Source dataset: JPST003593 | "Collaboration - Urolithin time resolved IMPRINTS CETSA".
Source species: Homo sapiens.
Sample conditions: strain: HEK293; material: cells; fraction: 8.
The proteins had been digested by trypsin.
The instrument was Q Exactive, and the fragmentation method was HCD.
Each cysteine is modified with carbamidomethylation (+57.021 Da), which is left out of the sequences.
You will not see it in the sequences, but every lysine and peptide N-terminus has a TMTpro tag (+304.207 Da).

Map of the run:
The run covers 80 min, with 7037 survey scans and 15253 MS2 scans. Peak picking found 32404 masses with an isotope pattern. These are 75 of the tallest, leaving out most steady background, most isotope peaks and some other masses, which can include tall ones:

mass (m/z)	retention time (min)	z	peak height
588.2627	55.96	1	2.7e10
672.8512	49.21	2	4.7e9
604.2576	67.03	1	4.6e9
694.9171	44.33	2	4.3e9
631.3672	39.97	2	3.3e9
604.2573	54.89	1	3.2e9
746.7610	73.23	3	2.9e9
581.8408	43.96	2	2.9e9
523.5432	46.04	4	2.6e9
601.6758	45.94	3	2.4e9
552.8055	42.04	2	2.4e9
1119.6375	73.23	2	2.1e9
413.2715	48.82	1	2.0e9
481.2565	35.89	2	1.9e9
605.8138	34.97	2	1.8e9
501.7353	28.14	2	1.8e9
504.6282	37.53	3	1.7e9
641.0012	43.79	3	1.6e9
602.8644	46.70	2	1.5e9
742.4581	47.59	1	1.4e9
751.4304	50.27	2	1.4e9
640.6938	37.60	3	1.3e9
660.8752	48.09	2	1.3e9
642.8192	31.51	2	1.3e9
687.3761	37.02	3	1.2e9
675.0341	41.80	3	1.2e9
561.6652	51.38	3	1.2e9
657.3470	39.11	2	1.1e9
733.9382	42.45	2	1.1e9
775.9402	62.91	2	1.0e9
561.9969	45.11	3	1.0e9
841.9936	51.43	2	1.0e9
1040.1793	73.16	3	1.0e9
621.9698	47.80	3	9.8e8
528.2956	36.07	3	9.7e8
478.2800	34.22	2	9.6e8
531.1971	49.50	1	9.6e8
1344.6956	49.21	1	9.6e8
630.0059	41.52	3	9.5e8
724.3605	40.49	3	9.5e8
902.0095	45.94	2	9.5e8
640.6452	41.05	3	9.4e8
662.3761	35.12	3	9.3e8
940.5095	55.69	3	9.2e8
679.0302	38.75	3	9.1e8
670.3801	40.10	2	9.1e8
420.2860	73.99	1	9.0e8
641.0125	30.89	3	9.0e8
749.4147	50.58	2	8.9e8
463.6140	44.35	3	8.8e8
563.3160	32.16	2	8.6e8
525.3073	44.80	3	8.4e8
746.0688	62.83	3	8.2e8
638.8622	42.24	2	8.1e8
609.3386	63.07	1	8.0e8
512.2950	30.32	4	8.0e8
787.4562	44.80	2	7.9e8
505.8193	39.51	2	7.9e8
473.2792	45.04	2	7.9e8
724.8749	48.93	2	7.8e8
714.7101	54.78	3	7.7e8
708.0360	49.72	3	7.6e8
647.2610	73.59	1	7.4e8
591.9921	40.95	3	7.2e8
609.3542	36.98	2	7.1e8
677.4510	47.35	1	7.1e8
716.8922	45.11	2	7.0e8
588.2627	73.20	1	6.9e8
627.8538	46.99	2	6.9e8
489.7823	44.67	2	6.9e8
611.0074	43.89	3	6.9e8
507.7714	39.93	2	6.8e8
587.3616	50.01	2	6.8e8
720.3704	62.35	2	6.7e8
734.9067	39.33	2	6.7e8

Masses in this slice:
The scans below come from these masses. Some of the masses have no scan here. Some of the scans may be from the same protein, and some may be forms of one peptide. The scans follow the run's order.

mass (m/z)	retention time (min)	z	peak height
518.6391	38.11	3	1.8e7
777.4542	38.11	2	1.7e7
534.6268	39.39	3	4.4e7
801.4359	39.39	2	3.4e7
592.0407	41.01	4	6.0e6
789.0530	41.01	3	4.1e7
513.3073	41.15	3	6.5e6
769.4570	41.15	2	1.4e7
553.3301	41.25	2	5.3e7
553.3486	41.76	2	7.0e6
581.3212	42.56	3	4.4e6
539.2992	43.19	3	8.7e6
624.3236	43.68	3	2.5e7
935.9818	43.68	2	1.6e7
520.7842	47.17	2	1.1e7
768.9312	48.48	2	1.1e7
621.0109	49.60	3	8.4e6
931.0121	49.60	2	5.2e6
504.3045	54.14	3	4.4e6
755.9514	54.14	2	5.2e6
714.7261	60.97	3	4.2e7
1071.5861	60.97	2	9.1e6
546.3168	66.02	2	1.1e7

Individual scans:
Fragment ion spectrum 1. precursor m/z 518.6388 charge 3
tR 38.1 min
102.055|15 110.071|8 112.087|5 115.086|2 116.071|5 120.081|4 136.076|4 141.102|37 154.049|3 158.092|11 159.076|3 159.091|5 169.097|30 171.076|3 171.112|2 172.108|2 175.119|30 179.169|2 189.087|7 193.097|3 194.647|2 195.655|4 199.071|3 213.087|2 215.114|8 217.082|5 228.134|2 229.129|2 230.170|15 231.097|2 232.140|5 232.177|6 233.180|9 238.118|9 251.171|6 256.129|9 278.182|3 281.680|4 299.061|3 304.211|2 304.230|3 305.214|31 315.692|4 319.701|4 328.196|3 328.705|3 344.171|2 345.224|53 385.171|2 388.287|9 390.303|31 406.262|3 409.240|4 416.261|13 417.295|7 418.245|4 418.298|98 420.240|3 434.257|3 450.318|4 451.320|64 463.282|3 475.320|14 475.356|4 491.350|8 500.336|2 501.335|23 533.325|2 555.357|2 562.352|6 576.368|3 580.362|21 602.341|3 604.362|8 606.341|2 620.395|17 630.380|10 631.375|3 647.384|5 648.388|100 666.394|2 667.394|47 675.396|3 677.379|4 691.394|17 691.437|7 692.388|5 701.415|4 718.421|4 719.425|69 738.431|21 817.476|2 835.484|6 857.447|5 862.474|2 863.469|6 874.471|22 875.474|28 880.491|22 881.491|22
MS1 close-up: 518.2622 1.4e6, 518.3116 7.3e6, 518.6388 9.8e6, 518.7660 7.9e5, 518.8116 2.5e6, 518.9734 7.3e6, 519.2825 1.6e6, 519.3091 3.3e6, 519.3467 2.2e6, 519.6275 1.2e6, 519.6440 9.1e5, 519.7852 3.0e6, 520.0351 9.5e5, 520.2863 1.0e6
Candidate: ITEAPASEK
Probability correct: 99%
Matched peaks:
imm E	102.06
int. AP-28	141.10
int. AS	159.08
int. AP	169.10
int. SE-28	189.09
int. SE-18	199.07
int. TE-18	213.09
int. SE	217.08
int. TE	231.10
int. PAS-18	238.12
int. PAS	256.13
y(2)-18^2	281.68
tag ion	305.21
int. PASE	385.17
a(1)	390.30
y(5)-18^2	409.24
y(5)^2	418.25
b(1)	418.30
y(1)	451.32
a(2)	491.35
b(2)-18	501.34
y(2)-18	562.35
y(2)	580.36
a(3)	620.40
b(3)-18	630.38
b(3)	648.39
y(3)	667.39
b(4)-18	701.42
b(4)	719.43
y(4)	738.43
y(5)-18	817.48
y(5)	835.48

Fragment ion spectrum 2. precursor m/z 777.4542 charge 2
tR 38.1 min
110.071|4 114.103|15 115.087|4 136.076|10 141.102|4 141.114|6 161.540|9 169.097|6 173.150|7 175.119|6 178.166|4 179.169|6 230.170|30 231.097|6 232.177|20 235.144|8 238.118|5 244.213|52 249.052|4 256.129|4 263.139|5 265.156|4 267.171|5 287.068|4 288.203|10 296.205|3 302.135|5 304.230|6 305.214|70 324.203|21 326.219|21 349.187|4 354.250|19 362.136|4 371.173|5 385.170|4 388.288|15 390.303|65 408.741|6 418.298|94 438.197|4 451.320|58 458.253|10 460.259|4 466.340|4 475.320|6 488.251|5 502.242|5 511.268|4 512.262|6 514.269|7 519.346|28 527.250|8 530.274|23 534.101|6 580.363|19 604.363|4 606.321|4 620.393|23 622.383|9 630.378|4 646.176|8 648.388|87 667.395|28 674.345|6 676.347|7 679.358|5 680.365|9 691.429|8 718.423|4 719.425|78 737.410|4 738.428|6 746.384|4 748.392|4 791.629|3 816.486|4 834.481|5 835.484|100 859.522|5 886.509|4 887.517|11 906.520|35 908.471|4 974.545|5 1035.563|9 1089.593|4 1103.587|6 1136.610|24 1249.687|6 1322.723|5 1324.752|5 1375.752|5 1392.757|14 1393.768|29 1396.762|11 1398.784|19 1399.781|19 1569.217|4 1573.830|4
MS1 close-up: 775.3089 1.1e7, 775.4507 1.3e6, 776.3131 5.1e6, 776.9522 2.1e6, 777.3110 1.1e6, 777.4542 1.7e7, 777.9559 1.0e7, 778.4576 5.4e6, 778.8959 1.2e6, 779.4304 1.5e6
Same neutral mass as scan 1, at another charge and at about the same time. Recurring here: that scan's b(1), b(3), b(4), y(1), y(2), y(3), y(4) and y(5).
Candidate: ITEAPASEK
Probability correct: 99%
Matched peaks:
int. AP-28	141.10
int. AP	169.10
int. TE	231.10
int. PAS-18	238.12
int. PAS	256.13
int. TEA	302.14
tag ion	305.21
int. PASE	385.17
a(1)	390.30
b(1)	418.30
y(1)	451.32
b(2)	519.35
y(2)	580.36
a(3)	620.39
b(3)-18	630.38
b(3)	648.39
y(3)	667.40
a(4)	691.43
b(4)	719.43
y(4)	738.43
y(5)	835.48
a(6)	859.52
b(6)	887.52
y(6)	906.52
b(7)	974.55
y(7)	1035.56
b(8)	1103.59
y(8)	1136.61

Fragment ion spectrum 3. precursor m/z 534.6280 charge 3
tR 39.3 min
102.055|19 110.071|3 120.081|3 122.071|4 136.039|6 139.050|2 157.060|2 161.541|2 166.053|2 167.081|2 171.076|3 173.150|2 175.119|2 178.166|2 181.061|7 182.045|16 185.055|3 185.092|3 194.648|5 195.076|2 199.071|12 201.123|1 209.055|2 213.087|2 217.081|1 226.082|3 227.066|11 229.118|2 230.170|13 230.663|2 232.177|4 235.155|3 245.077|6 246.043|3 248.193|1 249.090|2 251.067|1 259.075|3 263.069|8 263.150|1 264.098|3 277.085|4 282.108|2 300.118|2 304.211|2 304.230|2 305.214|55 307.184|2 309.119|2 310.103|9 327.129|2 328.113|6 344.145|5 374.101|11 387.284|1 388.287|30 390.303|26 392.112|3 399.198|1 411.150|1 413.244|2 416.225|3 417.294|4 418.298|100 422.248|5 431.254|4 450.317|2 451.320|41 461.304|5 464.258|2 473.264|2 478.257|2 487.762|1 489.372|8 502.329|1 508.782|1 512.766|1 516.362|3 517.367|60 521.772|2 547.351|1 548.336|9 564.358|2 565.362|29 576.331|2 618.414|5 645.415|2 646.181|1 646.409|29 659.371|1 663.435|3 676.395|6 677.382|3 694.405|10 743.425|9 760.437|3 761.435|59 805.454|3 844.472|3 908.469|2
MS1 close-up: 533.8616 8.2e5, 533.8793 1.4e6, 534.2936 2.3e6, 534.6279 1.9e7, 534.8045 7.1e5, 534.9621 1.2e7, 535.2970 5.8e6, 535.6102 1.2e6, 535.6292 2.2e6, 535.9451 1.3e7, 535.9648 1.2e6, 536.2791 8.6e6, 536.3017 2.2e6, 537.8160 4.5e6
Candidate: LVEDM[+15.9949]ENK
Probability correct: 99%
Matched peaks:
imm E	102.06
int. VE-28	201.12
int. ED-28	217.08
int. ED-18	227.07
int. VE	229.12
int. ED	245.08
int. M[+15.9949]E-28	249.09
int. M[+15.9949]E-18	259.08
int. DM[+15.9949]	263.07
int. M[+15.9949]E	277.09
tag ion	305.21
int. VED	344.15
int. EDM[+15.9949]-18	374.10
a(1)	390.30
int. EDM[+15.9949]	392.11
b(1)	418.30
y(1)	451.32
a(2)	489.37
b(2)	517.37
y(2)-18	547.35
y(2)-17	548.34
y(2)	565.36
a(3)	618.41
b(3)	646.41
y(3)-18	676.40
y(3)-17	677.38
y(3)	694.41
b(4)-18	743.43
b(4)	761.44
b(5)-64	844.47
b(5)	908.47

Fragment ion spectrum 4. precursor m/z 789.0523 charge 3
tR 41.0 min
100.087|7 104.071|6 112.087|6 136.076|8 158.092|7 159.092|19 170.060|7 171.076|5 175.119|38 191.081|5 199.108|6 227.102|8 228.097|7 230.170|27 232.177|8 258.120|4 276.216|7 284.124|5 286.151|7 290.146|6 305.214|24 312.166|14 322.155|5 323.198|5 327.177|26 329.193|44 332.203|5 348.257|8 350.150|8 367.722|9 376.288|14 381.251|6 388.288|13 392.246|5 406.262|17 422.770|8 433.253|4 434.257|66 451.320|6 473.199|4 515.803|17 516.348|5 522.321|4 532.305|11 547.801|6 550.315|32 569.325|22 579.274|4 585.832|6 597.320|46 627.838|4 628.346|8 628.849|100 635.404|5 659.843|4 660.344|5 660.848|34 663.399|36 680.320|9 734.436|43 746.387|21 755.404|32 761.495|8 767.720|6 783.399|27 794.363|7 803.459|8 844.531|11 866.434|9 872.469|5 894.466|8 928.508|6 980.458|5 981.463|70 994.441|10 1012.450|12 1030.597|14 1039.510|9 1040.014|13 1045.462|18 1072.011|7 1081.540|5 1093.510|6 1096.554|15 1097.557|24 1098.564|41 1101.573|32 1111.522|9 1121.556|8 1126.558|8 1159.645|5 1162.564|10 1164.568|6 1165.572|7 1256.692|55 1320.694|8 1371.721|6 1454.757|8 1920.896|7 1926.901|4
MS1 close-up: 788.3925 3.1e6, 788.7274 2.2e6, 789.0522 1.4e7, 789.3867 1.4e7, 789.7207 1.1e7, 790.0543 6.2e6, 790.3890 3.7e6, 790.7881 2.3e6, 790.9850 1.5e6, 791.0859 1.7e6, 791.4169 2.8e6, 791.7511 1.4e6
Candidate: EYWM[+15.9949]DPEGEM[+15.9949]KPGR
Probability correct: 99%
Matched peaks:
imm R-17	112.09
imm Y	136.08
y(1)-17	158.09
imm W	159.09
y(1)	175.12
int. PEG	284.12
tag ion	305.21
y(3)-17	312.17
y(3)	329.19
y(4)^2	381.25
a(1)	406.26
b(1)	434.26
y(7)-64^2	515.80
y(7)^2	547.80
a(2)	569.33
b(2)	597.32
y(9)-64^2	628.85
y(9)^2	660.85
a(3)	755.40
y(4)	761.50
precursor-64^3	767.72
b(3)	783.40
y(5)-64	844.53
b(4)-64	866.43
b(5)-64	981.46
y(7)-64	1030.60
b(5)	1045.46
y(8)-64	1159.65
y(9)-64	1256.69
y(9)	1320.69
y(10)-64	1371.72

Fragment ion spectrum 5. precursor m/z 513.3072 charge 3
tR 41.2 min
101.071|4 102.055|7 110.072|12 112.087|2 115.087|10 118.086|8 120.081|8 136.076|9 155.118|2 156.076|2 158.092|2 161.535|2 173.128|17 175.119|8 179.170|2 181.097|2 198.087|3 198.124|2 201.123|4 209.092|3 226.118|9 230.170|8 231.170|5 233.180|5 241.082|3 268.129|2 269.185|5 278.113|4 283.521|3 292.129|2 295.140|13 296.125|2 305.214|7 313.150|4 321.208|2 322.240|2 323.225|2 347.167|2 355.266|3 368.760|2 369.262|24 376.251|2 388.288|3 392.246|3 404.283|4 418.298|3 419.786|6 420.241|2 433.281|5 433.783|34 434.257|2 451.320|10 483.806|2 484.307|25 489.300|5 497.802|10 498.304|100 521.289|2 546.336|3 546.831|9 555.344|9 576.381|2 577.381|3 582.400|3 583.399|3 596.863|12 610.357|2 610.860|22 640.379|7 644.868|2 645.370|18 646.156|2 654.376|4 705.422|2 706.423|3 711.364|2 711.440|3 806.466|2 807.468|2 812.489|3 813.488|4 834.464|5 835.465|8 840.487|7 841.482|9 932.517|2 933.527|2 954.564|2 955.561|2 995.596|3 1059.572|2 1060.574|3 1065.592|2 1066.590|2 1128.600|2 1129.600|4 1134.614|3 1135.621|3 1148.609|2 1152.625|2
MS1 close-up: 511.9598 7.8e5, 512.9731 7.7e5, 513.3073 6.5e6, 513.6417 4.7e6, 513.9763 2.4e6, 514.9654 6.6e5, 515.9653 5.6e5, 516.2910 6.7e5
Candidate: KEEPQSIV
Probability correct: 99%
Matched peaks:
imm Q	101.07
imm E	102.06
y(1)	118.09
y(2)	231.17
int. PQS-18	295.14
tag ion	305.21
int. PQS	313.15
b(1)^2	369.26
b(2)^2	433.78
b(3)-18^2	489.30
b(3)^2	498.30
b(4)^2	546.83
b(5)^2	610.86
b(6)-18^2	645.37
b(6)^2	654.38
b(3)	995.60

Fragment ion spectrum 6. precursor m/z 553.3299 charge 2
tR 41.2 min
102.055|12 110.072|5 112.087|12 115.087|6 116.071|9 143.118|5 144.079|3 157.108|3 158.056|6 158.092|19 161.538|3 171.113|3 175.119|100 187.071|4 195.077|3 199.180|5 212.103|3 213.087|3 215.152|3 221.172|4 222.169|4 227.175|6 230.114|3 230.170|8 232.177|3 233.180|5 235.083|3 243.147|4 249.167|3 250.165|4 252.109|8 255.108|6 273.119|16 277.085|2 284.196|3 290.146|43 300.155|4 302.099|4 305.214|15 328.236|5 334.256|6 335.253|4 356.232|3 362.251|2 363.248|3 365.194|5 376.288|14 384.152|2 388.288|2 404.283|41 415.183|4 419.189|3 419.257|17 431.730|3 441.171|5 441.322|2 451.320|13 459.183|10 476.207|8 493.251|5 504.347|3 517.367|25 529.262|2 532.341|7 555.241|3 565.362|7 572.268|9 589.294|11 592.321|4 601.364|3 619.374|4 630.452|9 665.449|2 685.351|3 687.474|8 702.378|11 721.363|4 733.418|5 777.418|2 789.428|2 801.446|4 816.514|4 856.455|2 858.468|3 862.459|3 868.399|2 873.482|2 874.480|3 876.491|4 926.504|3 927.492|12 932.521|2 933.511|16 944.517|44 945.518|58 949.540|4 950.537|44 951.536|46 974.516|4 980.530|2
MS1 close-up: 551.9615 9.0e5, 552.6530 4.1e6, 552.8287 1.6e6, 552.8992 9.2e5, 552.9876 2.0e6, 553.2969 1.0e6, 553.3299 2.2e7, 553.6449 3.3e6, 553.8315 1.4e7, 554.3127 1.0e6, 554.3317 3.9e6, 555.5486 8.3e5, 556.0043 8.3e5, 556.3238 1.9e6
Candidate: VILGEDR
Probability correct: 99%
Matched peaks:
imm E	102.06
imm R-17	112.09
y(1)-18	157.11
y(1)-17	158.09
y(1)	175.12
y(2)-17	273.12
int. ILG	284.20
y(2)	290.15
int. LGE	300.16
int. GED	302.10
tag ion	305.21
a(1)	376.29
b(1)	404.28
int. LGED	415.18
y(3)	419.19
y(4)-17	459.18
y(4)	476.21
b(2)	517.37
y(5)-17	572.27
y(5)	589.29
b(3)	630.45
y(6)-17	685.35
b(4)	687.47
y(6)	702.38
b(5)	816.51

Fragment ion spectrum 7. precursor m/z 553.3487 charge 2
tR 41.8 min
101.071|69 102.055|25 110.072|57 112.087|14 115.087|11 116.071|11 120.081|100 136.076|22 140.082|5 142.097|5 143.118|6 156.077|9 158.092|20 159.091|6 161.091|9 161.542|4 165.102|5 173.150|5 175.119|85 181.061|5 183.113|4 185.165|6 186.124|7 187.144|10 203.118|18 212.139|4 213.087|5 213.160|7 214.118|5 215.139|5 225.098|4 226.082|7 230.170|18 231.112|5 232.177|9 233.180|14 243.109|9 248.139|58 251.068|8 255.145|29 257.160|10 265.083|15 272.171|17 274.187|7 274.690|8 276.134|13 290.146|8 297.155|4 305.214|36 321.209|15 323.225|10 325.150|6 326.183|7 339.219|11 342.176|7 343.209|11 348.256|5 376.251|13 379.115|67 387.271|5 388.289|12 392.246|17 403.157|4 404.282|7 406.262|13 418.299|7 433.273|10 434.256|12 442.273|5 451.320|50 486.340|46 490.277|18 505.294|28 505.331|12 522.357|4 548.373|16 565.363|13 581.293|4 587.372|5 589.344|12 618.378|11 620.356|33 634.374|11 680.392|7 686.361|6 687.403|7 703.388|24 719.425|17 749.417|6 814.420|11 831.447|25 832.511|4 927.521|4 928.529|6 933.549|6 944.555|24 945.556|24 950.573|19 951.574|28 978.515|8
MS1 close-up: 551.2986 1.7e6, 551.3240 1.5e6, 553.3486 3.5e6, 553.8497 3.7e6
Candidate: TVDVIVR
Probability correct: 99%
Matched peaks:
imm R-17	112.09
y(1)-17	158.09
y(1)	175.12
y(2)-17	257.16
y(2)	274.19
tag ion	305.21
y(3)	387.27
b(1)	406.26
y(4)	486.34
b(2)	505.33
b(3)	620.36
b(4)	719.43
b(5)	832.51

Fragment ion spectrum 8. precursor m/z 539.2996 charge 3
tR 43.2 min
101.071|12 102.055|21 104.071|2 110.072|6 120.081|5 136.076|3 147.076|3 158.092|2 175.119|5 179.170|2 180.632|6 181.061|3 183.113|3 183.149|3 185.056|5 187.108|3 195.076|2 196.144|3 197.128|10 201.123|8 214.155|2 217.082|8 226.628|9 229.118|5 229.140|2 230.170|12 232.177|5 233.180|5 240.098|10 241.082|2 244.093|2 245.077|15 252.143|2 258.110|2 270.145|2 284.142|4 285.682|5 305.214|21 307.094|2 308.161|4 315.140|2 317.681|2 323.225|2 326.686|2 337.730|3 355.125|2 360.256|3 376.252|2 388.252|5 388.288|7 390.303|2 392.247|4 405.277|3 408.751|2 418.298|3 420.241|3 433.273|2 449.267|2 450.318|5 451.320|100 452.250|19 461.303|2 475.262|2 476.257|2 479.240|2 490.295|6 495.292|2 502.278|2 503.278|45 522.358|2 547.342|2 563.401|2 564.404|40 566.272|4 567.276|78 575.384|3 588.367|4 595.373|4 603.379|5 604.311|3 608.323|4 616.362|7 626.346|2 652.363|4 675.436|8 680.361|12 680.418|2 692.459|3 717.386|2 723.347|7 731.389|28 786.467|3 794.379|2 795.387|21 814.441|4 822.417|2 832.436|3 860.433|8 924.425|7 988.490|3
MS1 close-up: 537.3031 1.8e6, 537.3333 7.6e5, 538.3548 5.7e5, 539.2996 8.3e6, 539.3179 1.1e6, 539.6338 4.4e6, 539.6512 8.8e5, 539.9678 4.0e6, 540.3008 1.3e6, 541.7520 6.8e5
Candidate: M[+15.9949]DLDEQLK
Probability correct: 99%
Matched peaks:
imm Q	101.07
imm E	102.06
tag ion	305.21
y(1)	451.32
b(1)	452.25
b(2)-64	503.28
y(2)	564.40
b(2)	567.28
b(3)-64	616.36
a(3)	652.36
y(3)-17	675.44
b(3)	680.36
y(3)	692.46
b(4)-64	731.39
b(4)	795.39
b(5)-64	860.43
b(5)	924.43
b(6)-64	988.49

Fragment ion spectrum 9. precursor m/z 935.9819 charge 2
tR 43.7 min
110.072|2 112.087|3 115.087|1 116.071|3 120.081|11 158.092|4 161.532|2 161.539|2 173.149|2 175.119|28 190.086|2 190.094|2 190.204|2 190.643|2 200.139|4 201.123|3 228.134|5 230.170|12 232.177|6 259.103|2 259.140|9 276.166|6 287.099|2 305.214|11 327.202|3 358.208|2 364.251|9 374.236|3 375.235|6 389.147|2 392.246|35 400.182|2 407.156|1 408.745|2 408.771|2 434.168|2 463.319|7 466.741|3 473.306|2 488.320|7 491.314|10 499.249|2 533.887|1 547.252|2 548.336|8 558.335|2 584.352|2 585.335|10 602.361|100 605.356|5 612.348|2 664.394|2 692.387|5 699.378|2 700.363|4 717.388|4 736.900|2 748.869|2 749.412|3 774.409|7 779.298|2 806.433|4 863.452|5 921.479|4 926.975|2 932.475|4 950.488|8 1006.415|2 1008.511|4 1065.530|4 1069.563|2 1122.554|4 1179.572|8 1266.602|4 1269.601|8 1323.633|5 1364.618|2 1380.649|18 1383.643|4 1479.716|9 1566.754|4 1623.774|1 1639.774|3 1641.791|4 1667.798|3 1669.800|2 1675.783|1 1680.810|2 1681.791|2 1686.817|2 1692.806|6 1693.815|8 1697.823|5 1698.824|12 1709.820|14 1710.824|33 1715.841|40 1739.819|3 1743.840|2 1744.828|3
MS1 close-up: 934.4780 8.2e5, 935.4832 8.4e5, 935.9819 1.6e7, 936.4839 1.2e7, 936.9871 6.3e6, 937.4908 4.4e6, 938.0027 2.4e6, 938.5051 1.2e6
Candidate: SVGGSGGGSFGDNLVTR
Probability correct: 99%
Matched peaks:
imm R-17	112.09
imm F	120.08
y(1)-17	158.09
y(1)	175.12
int. NL-28	200.14
int. VT	201.12
int. NL	228.13
int. GGSG	259.10
y(2)-17	259.14
y(2)	276.17
int. GDN	287.10
tag ion	305.21
int. NLV	327.20
y(3)-17	358.21
a(1)	364.25
y(3)	375.24
b(1)	392.25
int. GDNL	400.18
int. SFGD	407.16
int. FGDN	434.17
a(2)	463.32
b(2)-18	473.31
y(4)	488.32
b(2)	491.31
b(3)	548.34
y(5)-18	584.35
y(5)-17	585.34
y(5)	602.36
b(4)	605.36
a(5)	664.39
b(5)	692.39
y(6)-18	699.38
y(6)-17	700.36
y(6)	717.39
b(6)	749.41
y(7)	774.41
b(7)	806.43
b(8)	863.45
y(8)	921.48
precursor-18^2	926.98
b(9)-18	932.48
b(9)	950.49
y(9)	1008.51
y(10)	1065.53
y(11)	1122.55
y(12)	1179.57
y(13)	1266.60
b(12)	1269.60
y(14)	1323.63
y(15)	1380.65
b(13)	1383.64
y(16)	1479.72

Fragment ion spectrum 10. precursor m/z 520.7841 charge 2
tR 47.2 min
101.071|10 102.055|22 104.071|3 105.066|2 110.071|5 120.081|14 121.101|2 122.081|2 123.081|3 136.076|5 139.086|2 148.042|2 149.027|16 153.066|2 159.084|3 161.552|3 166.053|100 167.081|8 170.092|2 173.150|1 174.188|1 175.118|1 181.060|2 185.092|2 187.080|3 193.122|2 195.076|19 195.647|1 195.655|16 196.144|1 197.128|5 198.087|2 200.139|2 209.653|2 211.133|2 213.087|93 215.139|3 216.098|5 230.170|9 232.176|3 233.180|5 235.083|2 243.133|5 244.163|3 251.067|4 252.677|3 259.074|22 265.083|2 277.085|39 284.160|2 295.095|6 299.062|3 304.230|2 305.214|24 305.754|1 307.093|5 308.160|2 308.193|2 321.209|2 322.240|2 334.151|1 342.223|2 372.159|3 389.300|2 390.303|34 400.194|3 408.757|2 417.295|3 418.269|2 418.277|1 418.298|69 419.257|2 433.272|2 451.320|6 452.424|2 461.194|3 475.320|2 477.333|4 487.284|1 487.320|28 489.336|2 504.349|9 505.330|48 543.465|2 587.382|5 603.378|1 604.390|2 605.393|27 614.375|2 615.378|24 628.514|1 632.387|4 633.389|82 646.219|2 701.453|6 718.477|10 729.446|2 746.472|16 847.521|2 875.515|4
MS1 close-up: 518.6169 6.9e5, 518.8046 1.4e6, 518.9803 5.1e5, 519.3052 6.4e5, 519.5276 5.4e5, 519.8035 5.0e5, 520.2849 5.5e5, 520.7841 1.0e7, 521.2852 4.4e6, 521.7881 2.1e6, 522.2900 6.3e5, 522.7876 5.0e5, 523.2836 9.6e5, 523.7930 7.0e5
Candidate: TLGGLEM[+15.9949]
Probability correct: 80%
Matched peaks:
imm E	102.06
y(1)-18	148.04
y(1)	166.05
y(2)-18	277.09
y(2)	295.10
tag ion	305.21
a(4)	605.39
b(4)-18	615.38
b(4)	633.39
a(5)	718.48
b(5)	746.47
a(6)	847.52
b(6)	875.52

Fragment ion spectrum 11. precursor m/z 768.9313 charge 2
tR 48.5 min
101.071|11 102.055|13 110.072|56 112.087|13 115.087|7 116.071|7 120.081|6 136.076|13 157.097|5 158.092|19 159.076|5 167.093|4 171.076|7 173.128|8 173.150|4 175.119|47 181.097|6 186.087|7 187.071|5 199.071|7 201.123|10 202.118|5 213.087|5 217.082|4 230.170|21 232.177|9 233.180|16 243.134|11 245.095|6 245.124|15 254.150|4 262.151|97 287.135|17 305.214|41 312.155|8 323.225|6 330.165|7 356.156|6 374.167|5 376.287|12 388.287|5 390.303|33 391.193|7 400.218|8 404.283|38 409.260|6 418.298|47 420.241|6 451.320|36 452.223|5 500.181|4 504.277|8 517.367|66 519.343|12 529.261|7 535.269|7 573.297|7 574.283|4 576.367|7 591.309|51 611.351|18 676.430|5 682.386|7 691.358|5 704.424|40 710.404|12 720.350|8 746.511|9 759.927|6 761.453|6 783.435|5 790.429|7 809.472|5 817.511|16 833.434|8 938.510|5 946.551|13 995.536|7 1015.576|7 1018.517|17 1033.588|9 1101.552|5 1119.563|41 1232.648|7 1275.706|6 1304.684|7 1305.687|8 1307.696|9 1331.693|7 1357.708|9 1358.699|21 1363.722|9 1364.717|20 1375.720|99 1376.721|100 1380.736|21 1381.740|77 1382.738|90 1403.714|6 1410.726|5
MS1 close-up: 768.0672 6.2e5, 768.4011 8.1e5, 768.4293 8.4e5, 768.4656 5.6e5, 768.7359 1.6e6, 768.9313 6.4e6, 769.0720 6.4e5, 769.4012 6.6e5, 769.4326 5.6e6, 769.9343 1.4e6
Candidate: ITGQLESLESR
Probability correct: 99%
Matched peaks:
imm Q	101.07
imm E	102.06
imm R-17	112.09
y(1)-17	158.09
y(1)	175.12
y(2)-17	245.12
y(2)	262.15
int. TGQ	287.14
tag ion	305.21
int. LES-18	312.16
int. LES	330.17
y(3)-17	374.17
a(1)	390.30
y(3)	391.19
int. TGQL	400.22
b(1)	418.30
y(4)	504.28
b(2)	519.34
y(5)-18	573.30
y(5)-17	574.28
b(3)	576.37
y(5)	591.31
a(4)	676.43
b(4)	704.42
y(6)	720.35
precursor-18^2	759.93
b(5)	817.51
y(7)	833.43
b(6)	946.55
b(7)-18	1015.58
y(9)	1018.52
b(7)	1033.59
y(10)-18	1101.55
y(10)	1119.56
b(9)	1275.71

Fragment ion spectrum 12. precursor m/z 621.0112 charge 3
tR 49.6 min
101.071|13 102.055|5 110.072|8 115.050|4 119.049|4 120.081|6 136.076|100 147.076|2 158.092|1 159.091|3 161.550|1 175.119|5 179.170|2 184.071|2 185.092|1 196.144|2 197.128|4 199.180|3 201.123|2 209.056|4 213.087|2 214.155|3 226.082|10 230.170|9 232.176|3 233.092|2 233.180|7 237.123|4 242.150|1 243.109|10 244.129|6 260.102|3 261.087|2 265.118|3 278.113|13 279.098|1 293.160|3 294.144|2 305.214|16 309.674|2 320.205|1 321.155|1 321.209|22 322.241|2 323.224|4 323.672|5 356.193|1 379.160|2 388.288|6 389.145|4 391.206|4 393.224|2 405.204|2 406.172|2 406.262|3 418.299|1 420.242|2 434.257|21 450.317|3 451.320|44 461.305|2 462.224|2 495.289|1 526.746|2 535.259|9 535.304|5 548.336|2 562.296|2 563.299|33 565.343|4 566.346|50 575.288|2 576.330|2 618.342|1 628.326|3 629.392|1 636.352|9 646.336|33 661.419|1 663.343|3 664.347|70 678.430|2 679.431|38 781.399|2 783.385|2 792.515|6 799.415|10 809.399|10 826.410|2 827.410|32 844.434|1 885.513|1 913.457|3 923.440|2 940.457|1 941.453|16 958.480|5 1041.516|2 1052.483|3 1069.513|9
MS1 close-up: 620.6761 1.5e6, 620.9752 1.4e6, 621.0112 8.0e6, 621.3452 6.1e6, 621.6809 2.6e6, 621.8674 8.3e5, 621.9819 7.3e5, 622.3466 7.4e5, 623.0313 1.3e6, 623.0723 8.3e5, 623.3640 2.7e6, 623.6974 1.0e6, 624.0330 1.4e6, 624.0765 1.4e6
Candidate: EETYNQLLDK
Probability correct: 99%
Matched peaks:
imm Q	101.07
imm E	102.06
imm Y	136.08
int. QL-28	214.16
int. TY-28	237.12
int. QL	242.15
int. NQ	243.11
int. TY	265.12
int. YN	278.11
tag ion	305.21
int. NQL	356.19
int. TYN	379.16
int. YNQ	406.17
a(1)	406.26
b(1)	434.26
y(1)	451.32
a(2)	535.30
y(2)-18	548.34
b(2)	563.30
y(2)	566.35
a(3)	636.35
b(3)-18	646.34
y(3)-18	661.42
b(3)	664.35
y(3)	679.43
y(4)	792.52
a(4)	799.42
b(4)-18	809.40
b(4)	827.41
a(5)	913.46
b(5)-18	923.44
b(5)	941.45
a(6)	1041.52
b(6)-17	1052.48
b(6)	1069.51

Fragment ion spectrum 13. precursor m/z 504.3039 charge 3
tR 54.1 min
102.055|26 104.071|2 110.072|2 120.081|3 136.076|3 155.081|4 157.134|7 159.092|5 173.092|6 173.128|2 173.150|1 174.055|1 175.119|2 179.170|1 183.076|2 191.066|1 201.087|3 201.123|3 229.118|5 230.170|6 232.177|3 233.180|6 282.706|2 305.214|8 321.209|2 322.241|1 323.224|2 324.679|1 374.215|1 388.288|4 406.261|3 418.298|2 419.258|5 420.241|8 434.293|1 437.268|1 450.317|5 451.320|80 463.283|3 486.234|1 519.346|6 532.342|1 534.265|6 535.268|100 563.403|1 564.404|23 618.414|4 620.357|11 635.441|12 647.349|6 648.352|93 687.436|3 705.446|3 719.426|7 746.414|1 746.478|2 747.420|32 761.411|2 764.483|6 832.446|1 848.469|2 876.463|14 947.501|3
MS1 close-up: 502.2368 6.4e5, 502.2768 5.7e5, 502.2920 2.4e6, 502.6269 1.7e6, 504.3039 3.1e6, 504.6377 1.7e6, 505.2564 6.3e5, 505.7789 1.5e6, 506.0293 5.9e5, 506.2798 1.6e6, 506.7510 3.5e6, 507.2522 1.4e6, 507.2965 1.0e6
Candidate: N[+0.9840]DLVEALK
Probability correct: 98%
Matched peaks:
imm E	102.06
int. EA-28	173.09
int. EA-18	183.08
int. EA	201.09
int. DL-28	201.12
int. DL	229.12
y(2)^2	282.71
tag ion	305.21
b(1)	420.24
y(1)-17	434.29
y(1)	451.32
b(2)	535.27
y(2)	564.40
y(3)-17	618.41
a(3)	620.36
y(3)	635.44
b(3)	648.35
a(4)	719.43
y(4)-18	746.48
b(4)	747.42
y(4)	764.48
a(5)	848.47
b(5)	876.46
b(6)	947.50

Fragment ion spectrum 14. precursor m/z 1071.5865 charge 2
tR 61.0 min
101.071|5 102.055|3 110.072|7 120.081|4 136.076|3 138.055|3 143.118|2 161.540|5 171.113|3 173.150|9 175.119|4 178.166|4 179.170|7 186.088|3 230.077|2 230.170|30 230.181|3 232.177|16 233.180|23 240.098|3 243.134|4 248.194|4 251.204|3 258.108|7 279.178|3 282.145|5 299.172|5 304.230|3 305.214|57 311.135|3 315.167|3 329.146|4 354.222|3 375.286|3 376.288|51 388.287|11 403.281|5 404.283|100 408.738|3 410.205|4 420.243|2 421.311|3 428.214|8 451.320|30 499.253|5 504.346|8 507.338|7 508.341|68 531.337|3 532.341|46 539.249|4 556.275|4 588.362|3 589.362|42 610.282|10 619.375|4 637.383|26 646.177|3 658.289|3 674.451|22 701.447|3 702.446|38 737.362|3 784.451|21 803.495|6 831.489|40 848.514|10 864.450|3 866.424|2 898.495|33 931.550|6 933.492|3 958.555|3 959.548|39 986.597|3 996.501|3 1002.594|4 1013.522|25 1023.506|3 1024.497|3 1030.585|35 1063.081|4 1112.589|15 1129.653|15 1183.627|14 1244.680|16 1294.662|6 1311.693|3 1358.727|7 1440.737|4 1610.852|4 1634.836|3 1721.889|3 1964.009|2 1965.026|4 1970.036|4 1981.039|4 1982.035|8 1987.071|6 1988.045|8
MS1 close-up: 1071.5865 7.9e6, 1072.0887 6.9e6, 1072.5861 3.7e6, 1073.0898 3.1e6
Candidate: VQGLEQAVDNFEGK
Probability correct: 99%
Matched peaks:
imm Q	101.07
imm E	102.06
imm F	120.08
int. GL-28	143.12
int. GL	171.11
int. QG	186.09
int. DN	230.08
int. EQ-18	240.10
int. LE	243.13
int. EQ	258.11
int. QGL	299.17
tag ion	305.21
int. EQA-18	311.14
int. EQA	329.15
a(1)	376.29
b(1)	404.28
int. QGLE	428.21
y(1)	451.32
a(2)	504.35
y(2)	508.34
b(2)	532.34
b(3)	589.36
y(3)-18	619.38
y(3)	637.38
a(4)	674.45
b(4)	702.45
y(4)	784.45
a(5)	803.50
b(5)	831.49
y(5)	898.50
a(6)	931.55
b(6)	959.55
y(6)-17	996.50
a(7)	1002.59
y(6)	1013.52
b(7)	1030.59
precursor-17^2	1063.08
y(7)	1112.59
b(8)	1129.65
y(8)	1183.63
b(9)	1244.68
y(9)-17	1294.66
y(9)	1311.69
b(10)	1358.73
y(10)	1440.74
b(12)	1634.84

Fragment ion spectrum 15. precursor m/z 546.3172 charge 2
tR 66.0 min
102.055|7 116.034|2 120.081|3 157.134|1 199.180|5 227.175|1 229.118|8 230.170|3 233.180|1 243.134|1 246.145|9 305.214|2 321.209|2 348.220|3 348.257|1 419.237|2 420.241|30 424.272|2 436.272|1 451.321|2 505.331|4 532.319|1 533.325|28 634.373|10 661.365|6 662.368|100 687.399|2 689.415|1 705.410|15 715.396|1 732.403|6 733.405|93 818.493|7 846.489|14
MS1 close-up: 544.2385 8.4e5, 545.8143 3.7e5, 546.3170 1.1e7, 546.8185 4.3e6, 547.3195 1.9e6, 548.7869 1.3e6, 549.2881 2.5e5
Candidate: DLEALLN
Probability correct: 95%
Matched peaks:
imm E	102.06
y(1)-17	116.03
int. LL-28	199.18
int. LL	227.18
y(2)-17	229.12
int. LE	243.13
y(2)	246.15
tag ion	305.21
b(1)	420.24
a(2)	505.33
b(2)	533.33
a(3)	634.37
b(3)	662.37
a(4)	705.41
b(4)-18	715.40
b(4)	733.41
a(5)	818.49
b(5)	846.49

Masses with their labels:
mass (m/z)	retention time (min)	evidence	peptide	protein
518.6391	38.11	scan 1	ITEAPASEK	HMGN5
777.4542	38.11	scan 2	ITEAPASEK	HMGN5
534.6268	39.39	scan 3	LVEDM[+15.9949]ENK	CAPZB
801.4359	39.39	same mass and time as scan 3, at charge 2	LVEDM[+15.9949]ENK	CAPZB
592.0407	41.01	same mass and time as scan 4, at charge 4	EYWM[+15.9949]DPEGEM[+15.9949]KPGR	SUB1
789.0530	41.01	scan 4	EYWM[+15.9949]DPEGEM[+15.9949]KPGR	SUB1
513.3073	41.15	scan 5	KEEPQSIV	HMGN5
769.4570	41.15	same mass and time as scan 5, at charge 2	KEEPQSIV	HMGN5
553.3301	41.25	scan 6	VILGEDR	SUPT5H
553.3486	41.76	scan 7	TVDVIVR	MACF1
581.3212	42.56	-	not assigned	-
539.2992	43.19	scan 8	M[+15.9949]DLDEQLK	SUPT5H
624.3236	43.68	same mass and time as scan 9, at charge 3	SVGGSGGGSFGDNLVTR	LMNA
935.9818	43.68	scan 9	SVGGSGGGSFGDNLVTR	LMNA
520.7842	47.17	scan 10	TLGGLEM[+15.9949] (uncertain)	HYOU1, if the peptide is right
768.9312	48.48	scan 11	ITGQLESLESR	MACF1
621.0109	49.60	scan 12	EETYNQLLDK	MACF1
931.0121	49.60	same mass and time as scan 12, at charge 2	EETYNQLLDK	MACF1
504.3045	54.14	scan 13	N[+0.9840]DLVEALK	CAPZB
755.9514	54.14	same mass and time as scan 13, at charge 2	N[+0.9840]DLVEALK	CAPZB
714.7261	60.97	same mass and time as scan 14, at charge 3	VQGLEQAVDNFEGK	BAG3
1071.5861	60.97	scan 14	VQGLEQAVDNFEGK	BAG3
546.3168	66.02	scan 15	DLEALLN	LMNA

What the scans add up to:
- Scans 1, 2 and 5: 2 peptides of High mobility group nucleosome-binding domain-containing protein 5 (HMGN5, P82970). These scans cover residues 87-95 and 275-282 of its 282 residues.
- Scans 3 and 13: 2 peptides of F-actin-capping protein subunit beta (CAPZB, P47756). These scans cover residues 216-223 and 260-267 of its 272 residues.
- Scans 6 and 8: 2 peptides of Transcription elongation factor SPT5 (SUPT5H, O00267). These scans cover residues 1043-1049 and 1067-1074 of its 1087 residues.
- Scans 7, 11 and 12: 3 peptides of Microtubule-actin cross-linking factor 1, isoforms 1/2/3/4/5 (MACF1, Q9UPN3). These scans cover residues 1158-1164, 5423-5433 and 6386-6395 of its 7388 residues.
- Scans 9 and 15: 2 peptides of Prelamin-A/C (LMNA, P02545). These scans cover residues 136-142 and 628-644 of its 664 residues.